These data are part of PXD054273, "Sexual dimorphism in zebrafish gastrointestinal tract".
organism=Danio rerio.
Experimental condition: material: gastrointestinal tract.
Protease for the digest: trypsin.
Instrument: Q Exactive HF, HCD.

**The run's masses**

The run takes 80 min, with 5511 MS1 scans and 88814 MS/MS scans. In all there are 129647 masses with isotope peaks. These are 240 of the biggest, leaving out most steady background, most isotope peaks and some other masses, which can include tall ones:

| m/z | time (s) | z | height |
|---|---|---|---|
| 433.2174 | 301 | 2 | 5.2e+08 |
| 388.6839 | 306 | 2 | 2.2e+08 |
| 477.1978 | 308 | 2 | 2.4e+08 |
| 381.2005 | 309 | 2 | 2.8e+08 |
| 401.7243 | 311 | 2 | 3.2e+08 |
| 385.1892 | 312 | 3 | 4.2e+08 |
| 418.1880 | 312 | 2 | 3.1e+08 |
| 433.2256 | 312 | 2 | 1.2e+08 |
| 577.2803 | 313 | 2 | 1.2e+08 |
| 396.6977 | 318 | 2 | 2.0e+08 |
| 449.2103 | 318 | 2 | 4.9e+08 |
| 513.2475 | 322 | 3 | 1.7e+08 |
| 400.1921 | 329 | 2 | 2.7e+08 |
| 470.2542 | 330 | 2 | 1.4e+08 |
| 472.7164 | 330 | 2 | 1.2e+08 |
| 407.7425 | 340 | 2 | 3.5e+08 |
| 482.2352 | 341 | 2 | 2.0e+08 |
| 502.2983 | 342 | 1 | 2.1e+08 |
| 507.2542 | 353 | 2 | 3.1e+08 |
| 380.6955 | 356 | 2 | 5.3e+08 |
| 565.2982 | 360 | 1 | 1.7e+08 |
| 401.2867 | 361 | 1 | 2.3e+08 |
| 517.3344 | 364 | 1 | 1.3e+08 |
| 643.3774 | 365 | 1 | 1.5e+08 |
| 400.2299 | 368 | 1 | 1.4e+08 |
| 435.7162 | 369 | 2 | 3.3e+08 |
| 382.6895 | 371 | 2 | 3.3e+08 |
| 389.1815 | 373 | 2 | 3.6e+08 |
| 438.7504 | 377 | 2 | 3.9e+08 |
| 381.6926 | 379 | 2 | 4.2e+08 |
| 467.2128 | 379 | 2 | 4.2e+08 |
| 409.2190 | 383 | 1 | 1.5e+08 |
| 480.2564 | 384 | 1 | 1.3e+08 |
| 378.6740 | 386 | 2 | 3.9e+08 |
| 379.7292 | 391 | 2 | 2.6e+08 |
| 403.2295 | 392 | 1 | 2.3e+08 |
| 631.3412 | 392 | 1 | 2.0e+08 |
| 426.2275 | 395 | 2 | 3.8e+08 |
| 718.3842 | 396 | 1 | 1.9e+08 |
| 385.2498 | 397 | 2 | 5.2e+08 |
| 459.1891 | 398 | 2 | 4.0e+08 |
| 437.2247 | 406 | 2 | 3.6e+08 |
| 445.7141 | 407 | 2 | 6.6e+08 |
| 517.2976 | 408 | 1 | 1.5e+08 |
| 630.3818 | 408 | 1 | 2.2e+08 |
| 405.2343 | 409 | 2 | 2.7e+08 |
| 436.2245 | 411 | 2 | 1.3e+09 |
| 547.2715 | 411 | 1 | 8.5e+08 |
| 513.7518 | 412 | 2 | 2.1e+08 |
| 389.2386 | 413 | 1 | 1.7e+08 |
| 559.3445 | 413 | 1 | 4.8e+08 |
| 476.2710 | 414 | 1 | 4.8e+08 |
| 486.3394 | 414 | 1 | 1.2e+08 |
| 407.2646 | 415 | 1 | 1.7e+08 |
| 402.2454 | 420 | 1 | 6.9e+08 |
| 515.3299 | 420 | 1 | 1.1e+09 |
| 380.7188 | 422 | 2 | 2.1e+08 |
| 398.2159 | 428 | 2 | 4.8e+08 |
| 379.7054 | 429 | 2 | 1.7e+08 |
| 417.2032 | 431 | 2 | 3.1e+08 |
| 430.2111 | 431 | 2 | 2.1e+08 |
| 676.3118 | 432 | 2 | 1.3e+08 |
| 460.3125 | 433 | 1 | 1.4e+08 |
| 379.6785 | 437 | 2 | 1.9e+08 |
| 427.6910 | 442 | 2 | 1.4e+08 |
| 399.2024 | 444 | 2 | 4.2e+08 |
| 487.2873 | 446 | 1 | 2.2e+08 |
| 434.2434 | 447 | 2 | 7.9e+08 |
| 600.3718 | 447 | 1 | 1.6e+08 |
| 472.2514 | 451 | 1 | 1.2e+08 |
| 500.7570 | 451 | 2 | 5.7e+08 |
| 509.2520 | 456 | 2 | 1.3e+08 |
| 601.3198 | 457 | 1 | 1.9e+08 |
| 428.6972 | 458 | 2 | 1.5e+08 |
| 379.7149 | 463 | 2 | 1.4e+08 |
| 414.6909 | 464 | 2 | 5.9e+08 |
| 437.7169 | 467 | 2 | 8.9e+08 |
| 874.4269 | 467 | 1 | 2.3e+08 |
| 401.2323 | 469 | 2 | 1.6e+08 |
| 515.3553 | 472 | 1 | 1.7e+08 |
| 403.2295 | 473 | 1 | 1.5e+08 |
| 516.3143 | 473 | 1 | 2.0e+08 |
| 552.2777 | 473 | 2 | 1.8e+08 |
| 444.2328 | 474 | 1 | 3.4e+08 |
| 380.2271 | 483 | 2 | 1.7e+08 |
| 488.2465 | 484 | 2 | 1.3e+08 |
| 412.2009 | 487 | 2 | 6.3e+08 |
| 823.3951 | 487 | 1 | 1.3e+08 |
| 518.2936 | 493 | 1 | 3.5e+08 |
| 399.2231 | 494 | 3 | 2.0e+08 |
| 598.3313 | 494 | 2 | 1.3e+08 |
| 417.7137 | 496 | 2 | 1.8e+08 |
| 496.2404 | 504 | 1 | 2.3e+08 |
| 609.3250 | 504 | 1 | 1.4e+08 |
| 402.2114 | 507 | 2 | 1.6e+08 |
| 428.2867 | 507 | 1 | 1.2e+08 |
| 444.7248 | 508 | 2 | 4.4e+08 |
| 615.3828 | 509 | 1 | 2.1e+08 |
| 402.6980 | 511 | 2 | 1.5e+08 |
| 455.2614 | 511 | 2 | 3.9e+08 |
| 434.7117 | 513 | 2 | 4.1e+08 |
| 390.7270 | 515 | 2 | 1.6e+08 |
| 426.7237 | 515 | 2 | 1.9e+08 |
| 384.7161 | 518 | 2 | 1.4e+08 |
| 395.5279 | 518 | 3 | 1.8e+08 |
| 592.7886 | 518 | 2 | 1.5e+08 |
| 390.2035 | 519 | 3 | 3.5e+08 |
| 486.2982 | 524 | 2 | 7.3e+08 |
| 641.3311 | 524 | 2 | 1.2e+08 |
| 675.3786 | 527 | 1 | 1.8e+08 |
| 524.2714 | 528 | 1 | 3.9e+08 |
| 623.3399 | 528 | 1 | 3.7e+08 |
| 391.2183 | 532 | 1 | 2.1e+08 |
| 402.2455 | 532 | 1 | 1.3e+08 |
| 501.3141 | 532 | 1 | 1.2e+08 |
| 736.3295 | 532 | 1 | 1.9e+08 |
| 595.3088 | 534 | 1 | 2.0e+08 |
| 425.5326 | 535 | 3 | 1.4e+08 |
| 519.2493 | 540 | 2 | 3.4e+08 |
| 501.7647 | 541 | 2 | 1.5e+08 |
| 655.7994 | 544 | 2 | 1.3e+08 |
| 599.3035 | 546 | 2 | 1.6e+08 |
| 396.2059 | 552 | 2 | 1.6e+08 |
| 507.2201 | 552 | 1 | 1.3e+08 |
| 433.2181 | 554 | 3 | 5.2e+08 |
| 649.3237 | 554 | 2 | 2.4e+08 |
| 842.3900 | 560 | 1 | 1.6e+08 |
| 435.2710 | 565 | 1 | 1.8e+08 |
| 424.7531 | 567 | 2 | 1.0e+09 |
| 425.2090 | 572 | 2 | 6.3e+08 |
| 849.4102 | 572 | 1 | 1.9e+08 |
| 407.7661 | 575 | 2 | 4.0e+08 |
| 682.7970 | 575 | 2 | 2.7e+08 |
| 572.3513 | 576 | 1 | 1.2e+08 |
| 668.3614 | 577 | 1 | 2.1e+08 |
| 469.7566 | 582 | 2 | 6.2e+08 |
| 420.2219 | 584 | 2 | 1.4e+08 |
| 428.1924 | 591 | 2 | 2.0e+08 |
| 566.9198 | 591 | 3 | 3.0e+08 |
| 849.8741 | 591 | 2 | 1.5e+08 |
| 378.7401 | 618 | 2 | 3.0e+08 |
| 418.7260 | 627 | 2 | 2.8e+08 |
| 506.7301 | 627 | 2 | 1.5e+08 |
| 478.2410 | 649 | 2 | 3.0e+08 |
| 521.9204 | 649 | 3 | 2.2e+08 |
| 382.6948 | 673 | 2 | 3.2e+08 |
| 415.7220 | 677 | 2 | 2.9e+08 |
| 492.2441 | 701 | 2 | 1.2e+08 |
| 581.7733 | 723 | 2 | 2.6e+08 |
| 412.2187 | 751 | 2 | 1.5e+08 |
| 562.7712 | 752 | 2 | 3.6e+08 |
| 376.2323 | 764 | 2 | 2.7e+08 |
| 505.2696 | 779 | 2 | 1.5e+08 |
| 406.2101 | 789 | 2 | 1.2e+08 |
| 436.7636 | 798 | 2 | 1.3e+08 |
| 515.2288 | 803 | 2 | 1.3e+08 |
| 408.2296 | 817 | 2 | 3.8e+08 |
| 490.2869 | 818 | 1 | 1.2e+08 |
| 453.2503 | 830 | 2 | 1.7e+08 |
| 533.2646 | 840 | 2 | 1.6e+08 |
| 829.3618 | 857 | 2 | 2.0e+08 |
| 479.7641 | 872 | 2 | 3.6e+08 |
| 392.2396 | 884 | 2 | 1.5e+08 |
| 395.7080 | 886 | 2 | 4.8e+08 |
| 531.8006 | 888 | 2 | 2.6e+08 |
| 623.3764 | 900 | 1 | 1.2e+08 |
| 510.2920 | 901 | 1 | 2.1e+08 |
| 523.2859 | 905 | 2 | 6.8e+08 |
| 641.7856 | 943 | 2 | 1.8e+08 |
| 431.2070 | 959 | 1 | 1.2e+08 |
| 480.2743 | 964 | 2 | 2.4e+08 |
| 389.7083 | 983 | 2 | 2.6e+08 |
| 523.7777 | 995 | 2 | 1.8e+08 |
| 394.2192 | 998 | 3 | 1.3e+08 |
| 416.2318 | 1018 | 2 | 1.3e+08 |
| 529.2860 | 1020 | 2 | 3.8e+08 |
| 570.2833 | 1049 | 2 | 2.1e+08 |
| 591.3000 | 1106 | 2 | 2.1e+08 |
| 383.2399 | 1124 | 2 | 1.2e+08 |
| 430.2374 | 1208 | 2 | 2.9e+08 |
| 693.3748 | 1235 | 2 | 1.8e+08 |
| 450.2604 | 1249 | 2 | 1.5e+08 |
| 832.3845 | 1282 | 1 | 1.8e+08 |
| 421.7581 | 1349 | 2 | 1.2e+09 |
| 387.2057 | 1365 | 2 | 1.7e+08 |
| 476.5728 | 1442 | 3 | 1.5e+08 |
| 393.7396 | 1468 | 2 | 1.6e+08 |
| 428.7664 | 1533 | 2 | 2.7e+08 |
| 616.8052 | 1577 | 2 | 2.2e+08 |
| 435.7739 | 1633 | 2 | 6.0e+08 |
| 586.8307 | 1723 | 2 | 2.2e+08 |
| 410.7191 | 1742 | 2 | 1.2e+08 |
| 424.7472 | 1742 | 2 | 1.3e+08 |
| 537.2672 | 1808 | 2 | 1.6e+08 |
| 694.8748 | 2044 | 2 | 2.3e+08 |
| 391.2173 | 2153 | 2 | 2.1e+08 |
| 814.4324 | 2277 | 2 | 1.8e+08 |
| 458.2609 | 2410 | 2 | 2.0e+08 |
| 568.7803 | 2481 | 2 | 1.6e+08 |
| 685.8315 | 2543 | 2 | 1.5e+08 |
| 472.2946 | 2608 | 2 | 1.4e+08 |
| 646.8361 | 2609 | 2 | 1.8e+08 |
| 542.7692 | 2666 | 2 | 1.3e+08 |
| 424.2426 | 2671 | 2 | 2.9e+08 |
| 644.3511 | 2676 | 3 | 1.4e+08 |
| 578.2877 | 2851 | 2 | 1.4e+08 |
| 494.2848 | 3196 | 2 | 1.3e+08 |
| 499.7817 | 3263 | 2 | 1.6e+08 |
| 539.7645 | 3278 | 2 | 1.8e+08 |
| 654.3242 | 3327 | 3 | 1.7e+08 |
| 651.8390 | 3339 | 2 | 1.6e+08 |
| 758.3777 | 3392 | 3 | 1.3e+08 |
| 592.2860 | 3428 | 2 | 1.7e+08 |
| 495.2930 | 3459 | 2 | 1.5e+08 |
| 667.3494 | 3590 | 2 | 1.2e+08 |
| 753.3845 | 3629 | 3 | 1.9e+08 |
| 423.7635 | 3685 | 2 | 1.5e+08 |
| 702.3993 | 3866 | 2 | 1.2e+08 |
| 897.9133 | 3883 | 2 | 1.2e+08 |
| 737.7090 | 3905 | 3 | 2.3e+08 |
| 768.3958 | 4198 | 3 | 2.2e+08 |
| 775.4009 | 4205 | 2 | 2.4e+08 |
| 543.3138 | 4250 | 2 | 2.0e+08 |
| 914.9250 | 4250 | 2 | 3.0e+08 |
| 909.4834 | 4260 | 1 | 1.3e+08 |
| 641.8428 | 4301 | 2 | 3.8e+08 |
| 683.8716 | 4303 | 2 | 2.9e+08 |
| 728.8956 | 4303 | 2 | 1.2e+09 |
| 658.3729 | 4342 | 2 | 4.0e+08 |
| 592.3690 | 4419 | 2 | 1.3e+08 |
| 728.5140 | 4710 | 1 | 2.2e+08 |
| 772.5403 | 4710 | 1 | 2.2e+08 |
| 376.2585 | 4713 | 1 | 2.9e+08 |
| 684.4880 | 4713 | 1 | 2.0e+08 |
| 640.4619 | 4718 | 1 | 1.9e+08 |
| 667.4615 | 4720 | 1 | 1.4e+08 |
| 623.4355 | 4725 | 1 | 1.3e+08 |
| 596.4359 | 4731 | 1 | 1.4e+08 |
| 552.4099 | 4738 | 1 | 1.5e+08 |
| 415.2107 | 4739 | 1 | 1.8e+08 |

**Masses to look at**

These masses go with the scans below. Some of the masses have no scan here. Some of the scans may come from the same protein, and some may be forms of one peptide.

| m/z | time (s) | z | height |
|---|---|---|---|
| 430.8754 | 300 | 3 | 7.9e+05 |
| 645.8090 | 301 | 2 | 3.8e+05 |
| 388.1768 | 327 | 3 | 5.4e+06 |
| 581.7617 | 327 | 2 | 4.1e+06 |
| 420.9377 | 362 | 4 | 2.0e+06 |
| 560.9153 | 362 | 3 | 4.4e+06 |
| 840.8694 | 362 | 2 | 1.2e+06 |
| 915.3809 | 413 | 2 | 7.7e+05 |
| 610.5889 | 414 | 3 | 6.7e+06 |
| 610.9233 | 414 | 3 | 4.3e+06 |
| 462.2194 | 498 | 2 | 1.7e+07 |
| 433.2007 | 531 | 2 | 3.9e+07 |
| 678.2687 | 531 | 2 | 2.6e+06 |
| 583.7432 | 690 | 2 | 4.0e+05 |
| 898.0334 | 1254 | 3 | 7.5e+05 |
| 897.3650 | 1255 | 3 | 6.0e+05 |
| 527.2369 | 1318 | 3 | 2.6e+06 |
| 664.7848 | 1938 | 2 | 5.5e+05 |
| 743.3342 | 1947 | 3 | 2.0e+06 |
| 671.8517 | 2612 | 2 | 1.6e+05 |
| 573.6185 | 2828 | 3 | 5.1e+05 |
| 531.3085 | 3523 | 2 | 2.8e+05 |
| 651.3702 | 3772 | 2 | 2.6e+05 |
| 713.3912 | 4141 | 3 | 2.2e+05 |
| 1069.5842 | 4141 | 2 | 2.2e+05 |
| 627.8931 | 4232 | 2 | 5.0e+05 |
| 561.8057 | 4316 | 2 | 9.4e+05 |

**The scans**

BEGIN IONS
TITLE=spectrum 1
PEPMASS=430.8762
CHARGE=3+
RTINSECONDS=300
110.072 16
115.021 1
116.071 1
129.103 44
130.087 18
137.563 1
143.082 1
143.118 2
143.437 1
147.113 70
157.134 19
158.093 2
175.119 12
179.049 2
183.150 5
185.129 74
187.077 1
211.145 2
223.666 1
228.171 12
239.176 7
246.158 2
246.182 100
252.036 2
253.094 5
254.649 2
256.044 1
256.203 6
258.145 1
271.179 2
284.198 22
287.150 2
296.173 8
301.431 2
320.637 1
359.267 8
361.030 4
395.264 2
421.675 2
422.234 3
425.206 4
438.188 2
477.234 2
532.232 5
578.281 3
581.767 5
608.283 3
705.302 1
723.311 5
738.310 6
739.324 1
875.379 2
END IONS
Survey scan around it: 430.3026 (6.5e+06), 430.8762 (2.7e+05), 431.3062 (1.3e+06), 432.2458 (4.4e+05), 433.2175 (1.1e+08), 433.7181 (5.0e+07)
Matches:
* KVSTHC[+57.0215]TNTDK (prob. 99%)
Protein: Tumor necrosis factor receptor superfamily member 6 (fas, A0ACD6B665)
Fragment ions:
m/z 110.072: imm. H
m/z 129.103: y1-H2O
m/z 130.087: y1-NH3
m/z 147.113: y1
m/z 211.145: b2-NH3
m/z 228.171: b2
m/z 425.206: precursor-NH3³⁺
m/z 438.188: y7²⁺
m/z 477.234: y4
m/z 532.232: y9²⁺
m/z 578.281: y5
m/z 581.767: y10²⁺
m/z 738.310: y6
m/z 875.379: y7

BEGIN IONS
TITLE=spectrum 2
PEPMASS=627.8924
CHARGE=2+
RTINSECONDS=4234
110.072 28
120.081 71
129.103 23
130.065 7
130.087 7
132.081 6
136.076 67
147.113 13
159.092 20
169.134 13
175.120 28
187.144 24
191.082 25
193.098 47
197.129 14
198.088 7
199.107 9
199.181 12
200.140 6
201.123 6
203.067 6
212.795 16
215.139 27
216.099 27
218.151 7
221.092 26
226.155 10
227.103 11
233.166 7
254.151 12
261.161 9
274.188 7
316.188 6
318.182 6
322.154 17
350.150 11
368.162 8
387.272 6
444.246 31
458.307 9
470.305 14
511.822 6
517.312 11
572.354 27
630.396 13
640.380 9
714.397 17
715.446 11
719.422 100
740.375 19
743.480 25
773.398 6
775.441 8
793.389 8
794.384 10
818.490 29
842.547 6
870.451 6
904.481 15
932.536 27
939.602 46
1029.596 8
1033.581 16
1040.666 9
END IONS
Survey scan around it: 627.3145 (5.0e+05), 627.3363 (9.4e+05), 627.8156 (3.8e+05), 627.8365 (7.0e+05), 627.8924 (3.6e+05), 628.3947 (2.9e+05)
Matches:
* TLTPVLLLQTR (prob. 99%)
Protein: Perilipin (plin3, F1QGJ3)
Fragment ions:
m/z 175.120: y1
m/z 187.144: a2
m/z 197.129: b2-H2O
m/z 215.139: b2
m/z 316.188: b3
m/z 470.305: y8²⁺
m/z 511.822: y9-H2O²⁺
m/z 517.312: y4
m/z 630.396: y5
m/z 743.480: y6
m/z 842.547: y7
m/z 939.602: y8

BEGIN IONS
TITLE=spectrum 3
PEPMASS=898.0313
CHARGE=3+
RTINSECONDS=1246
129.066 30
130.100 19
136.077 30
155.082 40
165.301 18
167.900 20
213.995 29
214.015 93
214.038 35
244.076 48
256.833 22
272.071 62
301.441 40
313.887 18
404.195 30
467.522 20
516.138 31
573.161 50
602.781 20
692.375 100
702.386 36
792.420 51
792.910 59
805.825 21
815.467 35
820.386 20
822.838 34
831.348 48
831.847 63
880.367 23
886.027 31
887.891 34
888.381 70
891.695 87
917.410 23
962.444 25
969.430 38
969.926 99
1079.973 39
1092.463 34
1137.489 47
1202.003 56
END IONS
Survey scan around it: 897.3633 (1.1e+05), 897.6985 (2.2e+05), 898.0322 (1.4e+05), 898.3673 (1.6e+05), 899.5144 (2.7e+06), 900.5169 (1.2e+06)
Matches:
* QC[+57.0215]EDGYYLNNNNNENQC[+57.0215]RPC[+57.0215]K as its M+2 isotope (prob. 40%)
* QC[+57.0215]EDGYYLNNNNNEN[+0.9840]QC[+57.0215]RPC[+57.0215]K as its M+1 isotope (prob. 10%)
* QC[+57.0215]EDGYYLNNN[+0.9840]NNENQC[+57.0215]RPC[+57.0215]K as its M+1 isotope (prob. 5%)
* QC[+57.0215]EDGYYLNNNN[+0.9840]NENQC[+57.0215]RPC[+57.0215]K as its M+1 isotope (prob. 5%)
* something unlisted (prob. 40%)
A deamidated peptide is hard to tell from a heavier isotope of the unmodified one.
Protein: Tumor necrosis factor receptor superfamily member 6 (fas, A0ACD6B665), if the peptide is right
Fragment ions under the best match:
m/z 136.077: imm. Y
m/z 272.071: b2-NH3
m/z 404.195: y3
m/z 516.138: b4-NH3
m/z 573.161: b5-NH3
m/z 822.838: y13-NH3²⁺
m/z 831.348: y13²⁺
m/z 831.847: y13²⁺ iso1
m/z 887.891: y14²⁺
m/z 891.695: precursor-NH3³⁺
m/z 962.444: y7
m/z 969.430: y15²⁺
m/z 969.926: y15²⁺ iso1

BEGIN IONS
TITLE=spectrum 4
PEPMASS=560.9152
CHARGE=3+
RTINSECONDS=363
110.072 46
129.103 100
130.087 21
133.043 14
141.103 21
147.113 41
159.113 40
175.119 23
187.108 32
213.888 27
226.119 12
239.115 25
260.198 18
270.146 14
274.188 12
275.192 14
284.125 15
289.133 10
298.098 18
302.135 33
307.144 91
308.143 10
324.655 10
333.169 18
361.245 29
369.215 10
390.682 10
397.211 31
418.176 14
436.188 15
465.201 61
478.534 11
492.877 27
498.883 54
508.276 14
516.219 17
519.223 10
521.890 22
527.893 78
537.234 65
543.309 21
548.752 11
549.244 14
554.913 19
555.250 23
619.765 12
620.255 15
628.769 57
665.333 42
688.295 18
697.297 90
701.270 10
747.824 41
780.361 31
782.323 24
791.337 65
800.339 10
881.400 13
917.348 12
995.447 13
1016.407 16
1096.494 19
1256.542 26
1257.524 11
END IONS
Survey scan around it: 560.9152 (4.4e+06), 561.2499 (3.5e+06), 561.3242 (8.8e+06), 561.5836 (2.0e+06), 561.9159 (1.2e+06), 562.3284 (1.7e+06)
Matches:
* VSTHC[+57.0215]TNTDKTEC[+57.0215]K (prob. 99%)
Protein: Tumor necrosis factor receptor superfamily member 6 (fas, A0ACD6B665)
Fragment ions:
m/z 110.072: imm. H
m/z 129.103: y1-H2O
m/z 130.087: y1-NH3
m/z 133.043: imm. C(cam)
m/z 147.113: y1
m/z 159.113: a2
m/z 187.108: b2
m/z 239.115: int TH
m/z 270.146: b3-H2O
m/z 284.125: b5-H2O²⁺
m/z 289.133: y2-H2O
m/z 298.098: int HC[+57.0215]
m/z 307.144: y2
m/z 324.655: y5-NH3²⁺
m/z 333.169: y5²⁺
m/z 390.682: y6²⁺
m/z 418.176: y3-H2O
m/z 436.188: y3
m/z 465.201: y11³⁺
m/z 498.883: y12³⁺
m/z 519.223: y4-H2O
m/z 527.893: y13³⁺
m/z 537.234: y4
m/z 548.752: y9²⁺
m/z 554.913: precursor-H2O³⁺
m/z 555.250: precursor-H2O³⁺ iso1
m/z 619.765: y10-H2O²⁺
m/z 620.255: y10-NH3²⁺
m/z 628.769: y10²⁺
m/z 665.333: y5
m/z 688.295: y11-H2O²⁺
m/z 697.297: y11²⁺
m/z 747.824: y12²⁺
m/z 780.361: y6
m/z 782.323: b7-H2O
m/z 791.337: y13²⁺
m/z 800.339: b7
m/z 881.400: y7
m/z 995.447: y8
m/z 1016.407: b9
m/z 1096.494: y9

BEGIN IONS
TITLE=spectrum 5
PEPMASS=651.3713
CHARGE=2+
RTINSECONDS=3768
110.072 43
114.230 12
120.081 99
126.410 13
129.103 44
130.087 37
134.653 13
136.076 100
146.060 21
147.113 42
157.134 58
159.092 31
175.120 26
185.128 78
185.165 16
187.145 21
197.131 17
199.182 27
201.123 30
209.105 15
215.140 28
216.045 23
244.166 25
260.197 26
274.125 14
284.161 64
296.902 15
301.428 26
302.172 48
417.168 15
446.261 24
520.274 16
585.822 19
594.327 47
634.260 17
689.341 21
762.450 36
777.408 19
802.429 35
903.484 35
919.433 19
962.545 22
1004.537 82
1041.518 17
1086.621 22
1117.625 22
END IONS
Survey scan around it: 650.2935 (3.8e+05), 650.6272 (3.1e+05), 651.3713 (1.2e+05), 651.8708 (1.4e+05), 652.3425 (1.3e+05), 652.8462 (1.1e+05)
Matches:
* ALITTLQDIGEK (prob. 99%)
Protein: Tumor necrosis factor receptor superfamily member 6 (fas, A0ACD6B665)
Fragment ions:
m/z 129.103: y1-H2O
m/z 130.087: y1-NH3
m/z 147.113: y1
m/z 157.134: a2
m/z 185.128: b2
m/z 446.261: y4
m/z 689.341: y6
m/z 802.429: y7
m/z 903.484: y8
m/z 1004.537: y9
m/z 1117.625: y10

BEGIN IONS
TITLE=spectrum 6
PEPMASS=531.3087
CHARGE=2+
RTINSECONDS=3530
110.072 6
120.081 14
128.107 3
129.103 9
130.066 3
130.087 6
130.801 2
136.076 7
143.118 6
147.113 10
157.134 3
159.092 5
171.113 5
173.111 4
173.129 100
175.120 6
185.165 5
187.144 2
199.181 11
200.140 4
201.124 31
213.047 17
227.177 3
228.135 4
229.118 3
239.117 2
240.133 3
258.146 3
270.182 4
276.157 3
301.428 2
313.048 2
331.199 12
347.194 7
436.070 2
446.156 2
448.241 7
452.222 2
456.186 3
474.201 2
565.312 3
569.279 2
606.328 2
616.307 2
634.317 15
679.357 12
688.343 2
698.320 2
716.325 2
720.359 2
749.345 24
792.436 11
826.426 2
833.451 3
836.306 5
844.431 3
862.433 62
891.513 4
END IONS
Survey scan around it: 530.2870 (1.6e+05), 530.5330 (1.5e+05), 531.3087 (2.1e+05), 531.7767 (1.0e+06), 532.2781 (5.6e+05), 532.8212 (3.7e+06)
Matches:
* GLVINLNYR (prob. 85%)
* something unlisted (prob. 15%)
Protein: Translocon-associated protein subunit alpha isoform X1 (ssr1, A0AC58IPQ8)
Fragment ions:
m/z 136.076: imm. Y
m/z 143.118: a2
m/z 171.113: b2
m/z 175.120: y1
m/z 270.182: b3
m/z 452.222: y3
m/z 565.312: y4
m/z 679.357: y5
m/z 792.436: y6
m/z 891.513: y7

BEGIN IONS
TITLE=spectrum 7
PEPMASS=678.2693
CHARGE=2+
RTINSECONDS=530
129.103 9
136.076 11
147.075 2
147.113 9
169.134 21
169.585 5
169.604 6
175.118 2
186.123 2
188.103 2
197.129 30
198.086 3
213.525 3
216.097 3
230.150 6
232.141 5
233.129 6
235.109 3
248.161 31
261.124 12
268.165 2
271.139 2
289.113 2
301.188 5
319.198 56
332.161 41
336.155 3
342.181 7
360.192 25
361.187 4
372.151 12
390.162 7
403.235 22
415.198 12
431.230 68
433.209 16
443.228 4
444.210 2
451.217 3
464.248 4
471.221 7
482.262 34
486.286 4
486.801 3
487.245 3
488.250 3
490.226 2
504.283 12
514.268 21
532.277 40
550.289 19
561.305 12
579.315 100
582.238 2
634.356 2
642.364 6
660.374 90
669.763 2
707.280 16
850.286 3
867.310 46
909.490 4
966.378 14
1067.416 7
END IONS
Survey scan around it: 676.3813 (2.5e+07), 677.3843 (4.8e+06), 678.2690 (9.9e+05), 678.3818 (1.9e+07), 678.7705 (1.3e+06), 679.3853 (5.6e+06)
Matches:
* SSNTVC[+57.0215]GC[+57.0215]EEGR (prob. 99%)
Protein: Tumor necrosis factor receptor superfamily member 6 (fas, A0ACD6B665)
Fragment ions:
m/z 147.075: a2
m/z 175.118: y1
m/z 232.141: y2
m/z 289.113: b3
m/z 361.187: y3
m/z 372.151: b4-H2O
m/z 390.162: b4
m/z 471.221: b5-H2O
m/z 490.226: y4
m/z 582.238: y10-H2O²⁺
m/z 669.763: precursor-NH3²⁺
m/z 707.280: y6
m/z 850.286: y7-NH3
m/z 867.310: y7
m/z 966.378: y8
m/z 1067.416: y9

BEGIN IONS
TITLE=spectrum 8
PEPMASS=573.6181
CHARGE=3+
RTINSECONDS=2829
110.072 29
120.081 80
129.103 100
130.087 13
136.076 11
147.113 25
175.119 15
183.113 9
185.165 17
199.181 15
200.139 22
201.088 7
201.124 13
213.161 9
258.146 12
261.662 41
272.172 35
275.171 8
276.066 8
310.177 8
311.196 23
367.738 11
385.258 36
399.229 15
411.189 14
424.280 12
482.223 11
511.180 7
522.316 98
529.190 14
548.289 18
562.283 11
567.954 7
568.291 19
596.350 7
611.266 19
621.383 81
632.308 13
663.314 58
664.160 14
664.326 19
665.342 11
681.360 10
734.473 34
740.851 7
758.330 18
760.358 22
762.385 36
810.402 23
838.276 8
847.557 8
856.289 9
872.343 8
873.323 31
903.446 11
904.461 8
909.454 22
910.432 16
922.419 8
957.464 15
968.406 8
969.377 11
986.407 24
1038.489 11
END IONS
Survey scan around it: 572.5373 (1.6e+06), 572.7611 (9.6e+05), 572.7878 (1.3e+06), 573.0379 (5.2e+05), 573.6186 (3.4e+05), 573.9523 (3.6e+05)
Matches:
* AKPPSEAEFVDC[+57.0215]LQK (prob. 99%)
Protein: Epidermal growth factor receptor kinase substrate 8-like protein 2 isoform X1 (eps8l2, A0AC58IWP4)
Fragment ions:
m/z 120.081: imm. F
m/z 129.103: y1-H2O
m/z 130.087: y1-NH3
m/z 147.113: y1
m/z 183.113: b2-NH3
m/z 200.139: b2
m/z 258.146: y2-NH3
m/z 275.171: y2
m/z 411.189: int PPSE
m/z 482.223: int PPSEA
m/z 548.289: y4
m/z 567.954: precursor-NH3³⁺
m/z 611.266: y10-NH3²⁺
m/z 663.314: y5
m/z 664.326: b7-NH3
m/z 681.360: b7
m/z 760.358: y13²⁺
m/z 762.385: y6
m/z 810.402: b8
m/z 909.454: y7
m/z 957.464: b9
m/z 1038.489: y8

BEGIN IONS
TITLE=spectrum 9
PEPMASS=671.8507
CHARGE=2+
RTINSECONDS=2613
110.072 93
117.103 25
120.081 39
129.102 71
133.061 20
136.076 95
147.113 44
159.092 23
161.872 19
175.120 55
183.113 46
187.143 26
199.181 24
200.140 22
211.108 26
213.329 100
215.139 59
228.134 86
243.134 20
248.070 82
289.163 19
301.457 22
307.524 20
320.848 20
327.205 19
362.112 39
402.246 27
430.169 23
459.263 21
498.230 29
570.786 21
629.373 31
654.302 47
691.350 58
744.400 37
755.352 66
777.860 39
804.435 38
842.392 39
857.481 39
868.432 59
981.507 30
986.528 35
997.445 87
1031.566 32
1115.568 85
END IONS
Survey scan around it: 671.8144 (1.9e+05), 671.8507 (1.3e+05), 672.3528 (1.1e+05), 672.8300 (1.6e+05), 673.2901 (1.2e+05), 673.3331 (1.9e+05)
Matches:
* VQEEIDQVIGGR (prob. 75%)
* VQEEIDQVLGGR (prob. 20%)
Mass alone cannot separate the I and L versions.
Protein: Cytochrome P450 2K16 (cyp2k16, A0A0R4IQ63)
Fragment ions under the best match:
m/z 175.120: y1
m/z 200.140: a2
m/z 211.108: b2-NH3
m/z 228.134: b2
m/z 289.163: y3
m/z 327.205: int VIGG
m/z 402.246: y4
m/z 629.373: y6
m/z 744.400: y7
m/z 842.392: b7
m/z 857.481: y8
m/z 986.528: y9
m/z 1115.568: y10

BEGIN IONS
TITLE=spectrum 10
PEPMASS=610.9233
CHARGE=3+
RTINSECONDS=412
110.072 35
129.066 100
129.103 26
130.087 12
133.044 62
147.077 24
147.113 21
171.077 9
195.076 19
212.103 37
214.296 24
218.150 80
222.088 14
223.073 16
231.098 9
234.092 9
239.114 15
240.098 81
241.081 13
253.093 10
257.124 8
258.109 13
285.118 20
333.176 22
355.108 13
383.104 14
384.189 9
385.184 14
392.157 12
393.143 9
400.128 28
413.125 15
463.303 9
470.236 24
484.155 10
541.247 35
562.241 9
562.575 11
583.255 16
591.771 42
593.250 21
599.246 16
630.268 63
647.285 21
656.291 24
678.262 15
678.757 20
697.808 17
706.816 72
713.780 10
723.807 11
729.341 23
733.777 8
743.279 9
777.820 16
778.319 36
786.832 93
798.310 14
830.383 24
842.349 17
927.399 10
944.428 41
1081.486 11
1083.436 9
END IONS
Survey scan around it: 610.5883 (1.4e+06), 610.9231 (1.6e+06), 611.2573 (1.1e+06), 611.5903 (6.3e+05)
Matches:
* EQC[+57.0215]TETHNTVC[+57.0215]HDAK as its M+1 isotope (prob. 99%)
Protein: Tumor necrosis factor receptor superfamily member 6 (fas, A0ACD6B665)
Fragment ions:
m/z 110.072: imm. H
m/z 129.103: y1-H2O
m/z 130.087: y1-NH3
m/z 133.044: imm. C(cam)
m/z 147.113: y1
m/z 218.150: y2
m/z 231.098: int TE
m/z 239.114: int TH
m/z 240.098: b2-H2O
m/z 241.081: b2-NH3
m/z 253.093: int HD
m/z 258.109: b2
m/z 333.176: y3
m/z 400.128: b3-H2O
m/z 413.125: int C[+57.0215]HD
m/z 470.236: y4
m/z 541.247: y9²⁺
m/z 583.255: y10-NH3²⁺
m/z 591.771: y10²⁺
m/z 630.268: y5
m/z 647.285: y11-H2O²⁺
m/z 656.291: y11²⁺
m/z 697.808: y12-H2O²⁺
m/z 706.816: y12²⁺
m/z 729.341: y6
m/z 777.820: y13-H2O²⁺
m/z 778.319: y13-NH3²⁺
m/z 786.832: y13²⁺
m/z 830.383: y7
m/z 842.349: y14-NH3²⁺
m/z 927.399: y8-NH3
m/z 944.428: y8
m/z 1081.486: y9

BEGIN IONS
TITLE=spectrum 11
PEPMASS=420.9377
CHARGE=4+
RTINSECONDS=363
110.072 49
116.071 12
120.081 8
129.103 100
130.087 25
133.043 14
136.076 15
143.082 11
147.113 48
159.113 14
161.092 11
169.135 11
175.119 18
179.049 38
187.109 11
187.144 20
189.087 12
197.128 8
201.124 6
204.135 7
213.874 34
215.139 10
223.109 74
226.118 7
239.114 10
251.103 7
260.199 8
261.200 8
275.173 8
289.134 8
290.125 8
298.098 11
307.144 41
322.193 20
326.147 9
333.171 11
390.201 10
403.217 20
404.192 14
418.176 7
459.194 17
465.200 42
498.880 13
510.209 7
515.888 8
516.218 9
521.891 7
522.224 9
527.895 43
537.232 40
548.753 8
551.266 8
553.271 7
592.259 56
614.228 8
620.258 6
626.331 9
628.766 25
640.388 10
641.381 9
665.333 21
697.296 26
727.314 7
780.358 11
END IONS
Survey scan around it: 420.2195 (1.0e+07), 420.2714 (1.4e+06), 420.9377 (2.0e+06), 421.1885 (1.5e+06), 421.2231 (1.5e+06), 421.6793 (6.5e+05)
Same neutral mass as scan 4, in a different charge state and at about the same time. Shared peaks include scan 4's y5²⁺, y6, y9²⁺, y10²⁺, y11²⁺, y11³⁺, y12³⁺ and y13³⁺.
Matches:
* VSTHC[+57.0215]TNTDKTEC[+57.0215]K (prob. 99%)
Protein: Tumor necrosis factor receptor superfamily member 6 (fas, A0ACD6B665)
Fragment ions:
m/z 110.072: imm. H
m/z 129.103: y1-H2O
m/z 130.087: y1-NH3
m/z 133.043: imm. C(cam)
m/z 147.113: y1
m/z 159.113: a2
m/z 187.109: b2
m/z 289.134: y2-H2O
m/z 307.144: y2
m/z 326.147: int STH
m/z 333.171: y5²⁺
m/z 418.176: y3-H2O
m/z 465.200: y11³⁺
m/z 498.880: y12³⁺
m/z 527.895: y13³⁺
m/z 537.232: y4
m/z 548.753: y9²⁺
m/z 620.258: y10-NH3²⁺
m/z 628.766: y10²⁺
m/z 665.333: y5
m/z 697.296: y11²⁺
m/z 780.358: y6

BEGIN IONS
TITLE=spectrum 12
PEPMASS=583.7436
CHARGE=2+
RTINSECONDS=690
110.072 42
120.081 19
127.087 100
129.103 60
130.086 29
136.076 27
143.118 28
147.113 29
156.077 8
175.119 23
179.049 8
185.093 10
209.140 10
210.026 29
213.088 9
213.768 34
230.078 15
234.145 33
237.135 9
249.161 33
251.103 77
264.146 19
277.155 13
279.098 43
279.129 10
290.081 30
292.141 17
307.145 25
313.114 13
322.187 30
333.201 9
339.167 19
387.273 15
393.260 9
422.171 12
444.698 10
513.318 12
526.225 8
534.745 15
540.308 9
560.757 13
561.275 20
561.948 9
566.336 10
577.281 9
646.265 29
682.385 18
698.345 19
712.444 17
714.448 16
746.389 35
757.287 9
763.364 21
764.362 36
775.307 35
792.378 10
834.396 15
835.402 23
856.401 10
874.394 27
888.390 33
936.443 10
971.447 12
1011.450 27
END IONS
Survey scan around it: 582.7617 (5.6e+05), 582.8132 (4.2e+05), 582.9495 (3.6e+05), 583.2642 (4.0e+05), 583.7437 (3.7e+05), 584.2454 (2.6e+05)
Matches:
* DYLESHDC[+57.0215]K (prob. 99%)
Protein: Cation-independent mannose 6-phosphate receptor (igf2r, Q2TTK0)
Fragment ions:
m/z 110.072: imm. H
m/z 129.103: y1-H2O
m/z 130.086: y1-NH3
m/z 136.076: imm. Y
m/z 147.113: y1
m/z 251.103: a2
m/z 279.098: b2
m/z 307.145: y2
m/z 422.171: y3
m/z 444.698: y7²⁺
m/z 526.225: y8²⁺
m/z 646.265: y5
m/z 775.307: y6
m/z 888.390: y7

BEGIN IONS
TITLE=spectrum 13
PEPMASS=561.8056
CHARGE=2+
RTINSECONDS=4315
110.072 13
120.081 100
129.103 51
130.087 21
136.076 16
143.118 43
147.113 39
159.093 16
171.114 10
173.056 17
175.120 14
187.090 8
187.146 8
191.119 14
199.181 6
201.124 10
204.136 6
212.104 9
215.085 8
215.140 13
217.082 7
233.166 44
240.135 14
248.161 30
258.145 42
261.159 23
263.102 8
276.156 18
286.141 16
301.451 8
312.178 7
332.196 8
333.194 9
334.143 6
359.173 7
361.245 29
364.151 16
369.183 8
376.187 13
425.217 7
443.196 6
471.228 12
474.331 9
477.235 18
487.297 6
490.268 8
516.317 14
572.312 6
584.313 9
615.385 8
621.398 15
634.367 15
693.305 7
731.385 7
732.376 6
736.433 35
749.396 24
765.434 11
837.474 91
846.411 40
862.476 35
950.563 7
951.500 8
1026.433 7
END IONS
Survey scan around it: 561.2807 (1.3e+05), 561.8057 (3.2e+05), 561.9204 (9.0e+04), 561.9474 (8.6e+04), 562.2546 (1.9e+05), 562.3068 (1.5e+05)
Matches:
* DGLTDFLLTK (prob. 99%)
Protein: RNA helicase (ythdc2, A0A8M9Q954)
Fragment ions:
m/z 120.081: imm. F
m/z 129.103: y1-H2O
m/z 130.087: y1-NH3
m/z 143.118: int GL-CO
m/z 147.113: y1
m/z 171.114: int GL
m/z 173.056: b2
m/z 187.146: int LT-CO
m/z 215.140: int LT
m/z 217.082: int TD
m/z 233.166: int FL-CO
m/z 248.161: y2
m/z 258.145: a3
m/z 261.159: int FL
m/z 263.102: int DF
m/z 286.141: b3
m/z 361.245: y3
m/z 364.151: int TDF
m/z 369.183: b4-H2O
m/z 376.187: int DFL
m/z 474.331: y4
m/z 477.235: int LTDF
m/z 621.398: y5
m/z 736.433: y6
m/z 837.474: y7
m/z 950.563: y8

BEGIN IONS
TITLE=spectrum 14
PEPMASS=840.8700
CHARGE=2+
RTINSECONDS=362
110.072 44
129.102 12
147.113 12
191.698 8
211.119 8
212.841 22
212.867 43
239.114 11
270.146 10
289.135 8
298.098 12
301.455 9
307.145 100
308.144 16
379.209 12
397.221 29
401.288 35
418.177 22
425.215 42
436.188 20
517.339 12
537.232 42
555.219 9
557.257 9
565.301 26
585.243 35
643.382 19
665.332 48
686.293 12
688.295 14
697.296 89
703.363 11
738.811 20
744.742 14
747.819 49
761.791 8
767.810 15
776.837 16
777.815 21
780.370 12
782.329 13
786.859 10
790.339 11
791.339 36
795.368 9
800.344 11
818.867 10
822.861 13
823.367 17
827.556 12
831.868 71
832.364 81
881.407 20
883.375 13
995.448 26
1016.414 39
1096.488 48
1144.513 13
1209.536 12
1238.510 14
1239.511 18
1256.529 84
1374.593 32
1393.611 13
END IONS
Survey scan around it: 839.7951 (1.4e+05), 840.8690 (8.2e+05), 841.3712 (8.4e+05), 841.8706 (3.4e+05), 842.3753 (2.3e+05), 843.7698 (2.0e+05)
The same neutral mass as scan 4, at another charge and at about the same time. The peaks in common include that scan's y4, y5, y7, y8, y9, y11²⁺, y12²⁺ and y13²⁺.
Matches:
* VSTHC[+57.0215]TNTDKTEC[+57.0215]K (prob. 99%)
Protein: Tumor necrosis factor receptor superfamily member 6 (fas, A0ACD6B665)
Fragment ions:
m/z 110.072: imm. H
m/z 129.102: y1-H2O
m/z 147.113: y1
m/z 211.119: int TH-CO
m/z 239.114: int TH
m/z 270.146: b3-H2O
m/z 289.135: y2-H2O
m/z 298.098: int HC[+57.0215]
m/z 307.145: y2
m/z 397.221: a4
m/z 418.177: y3-H2O
m/z 425.215: b4
m/z 436.188: y3
m/z 537.232: y4
m/z 585.243: b5
m/z 665.332: y5
m/z 686.293: b6
m/z 688.295: y11-H2O²⁺
m/z 697.296: y11²⁺
m/z 738.811: y12-H2O²⁺
m/z 747.819: y12²⁺
m/z 767.810: b13²⁺
m/z 782.329: b7-H2O
m/z 791.339: y13²⁺
m/z 800.344: b7
m/z 831.868: precursor-H2O²⁺
m/z 832.364: precursor-NH3²⁺
m/z 881.407: y7
m/z 883.375: b8-H2O
m/z 995.448: y8
m/z 1016.414: b9
m/z 1096.488: y9
m/z 1144.513: b10
m/z 1238.510: y10-H2O
m/z 1239.511: y10-NH3
m/z 1256.529: y10
m/z 1374.593: b12

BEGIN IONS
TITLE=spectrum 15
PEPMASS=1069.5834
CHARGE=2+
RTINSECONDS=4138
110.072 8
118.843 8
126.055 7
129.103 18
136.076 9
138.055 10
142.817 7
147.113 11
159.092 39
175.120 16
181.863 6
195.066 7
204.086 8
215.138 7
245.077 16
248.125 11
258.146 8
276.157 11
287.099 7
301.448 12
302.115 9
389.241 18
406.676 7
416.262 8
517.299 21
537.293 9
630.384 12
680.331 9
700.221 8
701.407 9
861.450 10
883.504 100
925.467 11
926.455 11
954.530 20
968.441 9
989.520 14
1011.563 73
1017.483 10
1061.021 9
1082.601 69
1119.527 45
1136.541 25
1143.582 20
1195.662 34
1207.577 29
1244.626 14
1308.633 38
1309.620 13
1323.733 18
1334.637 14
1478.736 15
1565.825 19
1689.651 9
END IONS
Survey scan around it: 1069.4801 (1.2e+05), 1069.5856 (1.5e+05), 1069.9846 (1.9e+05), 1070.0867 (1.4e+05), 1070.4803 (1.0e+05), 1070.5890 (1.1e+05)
Matches:
* VTLTSANQQLAGAPEQLLQR (prob. 90%)
Protein: Perilipin (plin3, F1QGJ3)
Fragment ions:
m/z 175.120: y1
m/z 416.262: y3
m/z 883.504: y7
m/z 925.467: b9-H2O
m/z 926.455: b9-NH3
m/z 954.530: y8
m/z 1011.563: y9
m/z 1082.601: y10
m/z 1195.662: y11
m/z 1323.733: y12
m/z 1565.825: y14

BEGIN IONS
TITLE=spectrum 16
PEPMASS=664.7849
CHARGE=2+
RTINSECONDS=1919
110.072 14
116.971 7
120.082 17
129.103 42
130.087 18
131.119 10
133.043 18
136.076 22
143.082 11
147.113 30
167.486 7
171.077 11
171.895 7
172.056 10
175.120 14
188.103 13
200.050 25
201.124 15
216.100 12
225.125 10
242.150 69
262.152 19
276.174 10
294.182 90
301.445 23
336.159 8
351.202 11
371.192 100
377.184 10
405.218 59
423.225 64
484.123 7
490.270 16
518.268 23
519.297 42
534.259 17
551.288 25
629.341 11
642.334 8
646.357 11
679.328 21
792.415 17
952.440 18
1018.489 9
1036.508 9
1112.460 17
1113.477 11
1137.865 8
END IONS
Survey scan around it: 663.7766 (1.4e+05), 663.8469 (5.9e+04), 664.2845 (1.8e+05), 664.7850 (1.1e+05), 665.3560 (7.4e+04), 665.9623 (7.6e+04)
Matches:
* NTC[+57.0215]C[+57.0215]LC[+57.0215]PAGFK as its M+1 isotope (prob. 99%)
Protein: Tumor necrosis factor receptor superfamily member 6 (fas, A0ACD6B665)
Fragment ions:
m/z 120.082: imm. F
m/z 129.103: y1-H2O
m/z 130.087: y1-NH3
m/z 133.043: imm. C(cam)
m/z 147.113: y1
m/z 188.103: a2
m/z 216.100: b2
m/z 276.174: y2-H2O
m/z 294.182: y2
m/z 351.202: y3
m/z 405.218: y4-NH3
m/z 519.297: y5
m/z 679.328: y6
m/z 792.415: y7
m/z 952.440: y8
m/z 1112.460: y9

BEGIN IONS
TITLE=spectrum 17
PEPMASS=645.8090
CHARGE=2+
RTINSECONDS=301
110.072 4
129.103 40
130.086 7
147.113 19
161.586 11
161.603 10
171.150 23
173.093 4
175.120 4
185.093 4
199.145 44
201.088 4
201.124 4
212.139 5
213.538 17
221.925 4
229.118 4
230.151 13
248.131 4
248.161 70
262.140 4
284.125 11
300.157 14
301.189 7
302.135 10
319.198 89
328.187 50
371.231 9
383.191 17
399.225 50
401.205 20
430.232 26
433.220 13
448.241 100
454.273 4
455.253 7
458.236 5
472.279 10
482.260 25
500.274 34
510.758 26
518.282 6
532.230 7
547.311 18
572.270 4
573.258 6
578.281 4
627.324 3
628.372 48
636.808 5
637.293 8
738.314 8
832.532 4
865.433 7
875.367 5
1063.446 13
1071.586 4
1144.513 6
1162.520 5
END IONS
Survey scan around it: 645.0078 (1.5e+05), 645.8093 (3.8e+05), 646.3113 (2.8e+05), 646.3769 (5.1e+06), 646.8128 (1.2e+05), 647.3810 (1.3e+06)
The same neutral mass as scan 1, at another charge and at about the same time. The peaks in common include that scan's y1, y5, y6, y7 and y9²⁺.
Matches:
* KVSTHC[+57.0215]TNTDK (prob. 99%)
Protein: Tumor necrosis factor receptor superfamily member 6 (fas, A0ACD6B665)
Fragment ions:
m/z 110.072: imm. H
m/z 129.103: y1-H2O
m/z 130.086: y1-NH3
m/z 147.113: y1
m/z 262.140: y2
m/z 399.225: b4-NH3
m/z 532.230: y9²⁺
m/z 573.258: y10-NH3²⁺
m/z 578.281: y5
m/z 636.808: precursor-H2O²⁺
m/z 637.293: precursor-NH3²⁺
m/z 738.314: y6
m/z 875.367: y7
m/z 1063.446: y9
m/z 1144.513: b10
m/z 1162.520: y10

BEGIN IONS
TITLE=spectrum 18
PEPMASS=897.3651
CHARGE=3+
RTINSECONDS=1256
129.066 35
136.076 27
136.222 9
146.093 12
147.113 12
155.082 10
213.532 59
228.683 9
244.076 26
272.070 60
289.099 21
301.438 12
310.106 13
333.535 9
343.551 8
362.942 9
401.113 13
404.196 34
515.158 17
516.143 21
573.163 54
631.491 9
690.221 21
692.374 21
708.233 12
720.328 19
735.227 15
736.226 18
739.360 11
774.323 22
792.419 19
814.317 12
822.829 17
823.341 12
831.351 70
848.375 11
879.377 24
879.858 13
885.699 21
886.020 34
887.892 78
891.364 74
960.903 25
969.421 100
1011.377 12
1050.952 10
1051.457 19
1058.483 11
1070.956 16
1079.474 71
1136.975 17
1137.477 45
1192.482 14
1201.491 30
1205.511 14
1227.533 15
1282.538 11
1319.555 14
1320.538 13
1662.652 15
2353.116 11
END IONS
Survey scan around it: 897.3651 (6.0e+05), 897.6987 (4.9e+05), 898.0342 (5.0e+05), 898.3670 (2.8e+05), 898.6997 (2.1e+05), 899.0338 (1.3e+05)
Matches:
* QC[+57.0215]EDGYYLNNNNNENQC[+57.0215]RPC[+57.0215]K (prob. 99%)
Protein: Tumor necrosis factor receptor superfamily member 6 (fas, A0ACD6B665)
Fragment ions:
m/z 136.076: imm. Y
m/z 147.113: y1
m/z 272.070: b2-NH3
m/z 289.099: b2
m/z 401.113: b3-NH3
m/z 404.196: y3
m/z 515.158: b4-H2O
m/z 516.143: b4-NH3
m/z 573.163: b5-NH3
m/z 720.328: y5
m/z 735.227: b6-H2O
m/z 736.226: b6-NH3
m/z 774.323: y12²⁺
m/z 822.829: y13-NH3²⁺
m/z 831.351: y13²⁺
m/z 848.375: y6
m/z 879.377: y14-NH3²⁺
m/z 887.892: y14²⁺
m/z 891.364: precursor-H2O³⁺
m/z 960.903: y15-NH3²⁺
m/z 969.421: y15²⁺
m/z 1011.377: b8-H2O
m/z 1050.952: y16²⁺
m/z 1051.457: y16²⁺ iso1
m/z 1070.956: y17-NH3²⁺
m/z 1079.474: y17²⁺
m/z 1136.975: y18²⁺
m/z 1192.482: b19²⁺
m/z 1201.491: y19²⁺
m/z 1205.511: y9
m/z 1319.555: y10

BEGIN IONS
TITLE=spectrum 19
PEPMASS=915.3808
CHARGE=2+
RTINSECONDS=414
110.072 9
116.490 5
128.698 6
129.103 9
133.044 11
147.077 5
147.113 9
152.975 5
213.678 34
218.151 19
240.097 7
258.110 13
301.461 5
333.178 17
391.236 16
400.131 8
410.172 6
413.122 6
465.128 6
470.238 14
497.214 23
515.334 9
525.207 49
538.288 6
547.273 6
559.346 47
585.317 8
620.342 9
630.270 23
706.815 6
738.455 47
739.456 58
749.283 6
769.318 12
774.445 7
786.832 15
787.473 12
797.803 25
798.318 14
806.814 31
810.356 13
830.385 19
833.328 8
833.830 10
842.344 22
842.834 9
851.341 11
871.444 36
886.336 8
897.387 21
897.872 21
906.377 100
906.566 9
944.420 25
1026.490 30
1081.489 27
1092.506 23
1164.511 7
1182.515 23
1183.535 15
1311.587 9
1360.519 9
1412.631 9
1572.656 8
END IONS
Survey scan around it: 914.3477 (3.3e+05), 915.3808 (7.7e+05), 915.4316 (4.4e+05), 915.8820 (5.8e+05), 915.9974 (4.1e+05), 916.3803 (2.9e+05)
Matches:
* EQC[+57.0215]TETHNTVC[+57.0215]HDAK (prob. 99%)
Protein: Tumor necrosis factor receptor superfamily member 6 (fas, A0ACD6B665)
Fragment ions:
m/z 110.072: imm. H
m/z 129.103: y1-H2O
m/z 133.044: imm. C(cam)
m/z 147.113: y1
m/z 218.151: y2
m/z 240.097: b2-H2O
m/z 258.110: b2
m/z 333.178: y3
m/z 400.131: b3-H2O
m/z 470.238: y4
m/z 630.270: y5
m/z 706.815: y12²⁺
m/z 749.283: b6
m/z 786.832: y13²⁺
m/z 797.803: b13-H2O²⁺
m/z 806.814: b13²⁺
m/z 830.385: y7
m/z 833.328: b14-H2O²⁺
m/z 833.830: b14-H2O²⁺ iso1
m/z 886.336: b7
m/z 906.377: precursor-H2O²⁺
m/z 944.420: y8
m/z 1081.489: y9
m/z 1164.511: y10-H2O
m/z 1311.587: y11
m/z 1360.519: b11
m/z 1412.631: y12
m/z 1572.656: y13

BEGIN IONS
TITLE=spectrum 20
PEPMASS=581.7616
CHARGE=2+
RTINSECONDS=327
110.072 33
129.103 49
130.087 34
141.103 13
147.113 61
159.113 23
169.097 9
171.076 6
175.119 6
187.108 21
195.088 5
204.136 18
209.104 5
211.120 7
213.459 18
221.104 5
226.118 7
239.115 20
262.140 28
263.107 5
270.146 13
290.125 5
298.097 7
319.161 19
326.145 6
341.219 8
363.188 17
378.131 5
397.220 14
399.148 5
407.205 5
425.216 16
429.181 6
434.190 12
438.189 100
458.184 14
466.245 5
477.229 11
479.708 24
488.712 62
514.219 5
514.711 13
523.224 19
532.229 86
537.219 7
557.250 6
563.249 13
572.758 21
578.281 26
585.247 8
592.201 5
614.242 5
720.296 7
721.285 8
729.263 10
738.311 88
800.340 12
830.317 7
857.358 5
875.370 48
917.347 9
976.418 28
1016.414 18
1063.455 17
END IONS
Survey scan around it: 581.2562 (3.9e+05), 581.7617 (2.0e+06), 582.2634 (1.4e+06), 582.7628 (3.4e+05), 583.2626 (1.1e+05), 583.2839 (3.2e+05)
Against scan 17, this peptide measures about 128.09 Da lighter. The peaks in common include scan 17's y1, y2, y5, y6, y7, y9 and y9²⁺. Moved by the same mass: scan 17's b10 to 1016.414 (b9 here).
Matches:
* VSTHC[+57.0215]TNTDK (prob. 99%)
Protein: Tumor necrosis factor receptor superfamily member 6 (fas, A0ACD6B665)
Fragment ions:
m/z 110.072: imm. H
m/z 129.103: y1-H2O
m/z 130.087: y1-NH3
m/z 147.113: y1
m/z 159.113: a2
m/z 169.097: b2-H2O
m/z 187.108: b2
m/z 211.120: int TH-CO
m/z 221.104: int TH-H2O
m/z 239.115: int TH
m/z 262.140: y2
m/z 270.146: b3-H2O
m/z 298.097: int HC[+57.0215]
m/z 326.145: int STH
m/z 363.188: y3
m/z 397.220: a4
m/z 399.148: int THC[+57.0215]
m/z 407.205: b4-H2O
m/z 425.216: b4
m/z 429.181: y7-H2O²⁺
m/z 438.189: y7²⁺
m/z 477.229: y4
m/z 479.708: y8-H2O²⁺
m/z 488.712: y8²⁺
m/z 523.224: y9-H2O²⁺
m/z 532.229: y9²⁺
m/z 557.250: a5
m/z 572.758: precursor-H2O²⁺
m/z 578.281: y5
m/z 585.247: b5
m/z 720.296: y6-H2O
m/z 721.285: y6-NH3
m/z 738.311: y6
m/z 800.340: b7
m/z 857.358: y7-H2O
m/z 875.370: y7
m/z 976.418: y8
m/z 1016.414: b9
m/z 1063.455: y9

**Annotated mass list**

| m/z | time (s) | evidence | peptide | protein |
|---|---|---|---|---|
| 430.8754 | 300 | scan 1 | KVSTHC[+57.0215]TNTDK | fas |
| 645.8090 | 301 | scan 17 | KVSTHC[+57.0215]TNTDK | fas |
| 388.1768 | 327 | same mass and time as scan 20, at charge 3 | VSTHC[+57.0215]TNTDK | fas |
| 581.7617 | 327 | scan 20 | VSTHC[+57.0215]TNTDK | fas |
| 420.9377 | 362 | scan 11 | VSTHC[+57.0215]TNTDKTEC[+57.0215]K | fas |
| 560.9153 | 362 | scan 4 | VSTHC[+57.0215]TNTDKTEC[+57.0215]K | fas |
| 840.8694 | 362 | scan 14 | VSTHC[+57.0215]TNTDKTEC[+57.0215]K | fas |
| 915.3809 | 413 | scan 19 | EQC[+57.0215]TETHNTVC[+57.0215]HDAK | fas |
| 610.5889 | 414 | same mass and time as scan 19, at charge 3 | EQC[+57.0215]TETHNTVC[+57.0215]HDAK | fas |
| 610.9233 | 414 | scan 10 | EQC[+57.0215]TETHNTVC[+57.0215]HDAK as its M+1 isotope | fas |
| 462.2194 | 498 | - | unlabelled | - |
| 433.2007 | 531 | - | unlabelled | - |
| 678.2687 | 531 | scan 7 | SSNTVC[+57.0215]GC[+57.0215]EEGR | fas |
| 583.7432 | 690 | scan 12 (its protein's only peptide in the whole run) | DYLESHDC[+57.0215]K | igf2r (rests on one peptide) |
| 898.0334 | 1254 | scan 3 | QC[+57.0215]EDGYYLNNNNNENQC[+57.0215]RPC[+57.0215]K as its M+2 isotope (only a guess) | fas, if the peptide is right |
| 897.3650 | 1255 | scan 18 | QC[+57.0215]EDGYYLNNNNNENQC[+57.0215]RPC[+57.0215]K | fas |
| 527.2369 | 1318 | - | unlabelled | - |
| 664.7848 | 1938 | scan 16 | NTC[+57.0215]C[+57.0215]LC[+57.0215]PAGFK as its M+1 isotope | fas |
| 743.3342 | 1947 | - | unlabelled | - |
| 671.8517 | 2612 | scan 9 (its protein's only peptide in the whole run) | VQEEIDQVIGGR (I or L uncertain) | cyp2k16 (rests on one peptide) |
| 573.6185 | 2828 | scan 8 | AKPPSEAEFVDC[+57.0215]LQK | eps8l2 |
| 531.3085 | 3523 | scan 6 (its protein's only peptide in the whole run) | GLVINLNYR | ssr1 (rests on one peptide) |
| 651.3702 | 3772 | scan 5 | ALITTLQDIGEK | fas |
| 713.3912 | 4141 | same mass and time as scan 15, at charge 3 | VTLTSANQQLAGAPEQLLQR | plin3 |
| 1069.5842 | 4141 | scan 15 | VTLTSANQQLAGAPEQLLQR | plin3 |
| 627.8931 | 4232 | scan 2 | TLTPVLLLQTR | plin3 |
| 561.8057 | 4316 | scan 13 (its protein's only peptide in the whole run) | DGLTDFLLTK | ythdc2 (rests on one peptide) |

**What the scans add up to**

- Scans 1, 4, 5, 7, 10, 11, 14, 16, 17, 18, 19 and 20: 8 peptides of Tumor necrosis factor receptor superfamily member 6 (fas, A0ACD6B665). These scans cover residues 39-84, 101-112, 135-149 and 267-278 of its 294 residues. Scan 3 may belong here too.
- Scans 2 and 15: 2 peptides of Perilipin (plin3, F1QGJ3). These scans cover residues 260-279 and 367-377 of its 416 residues.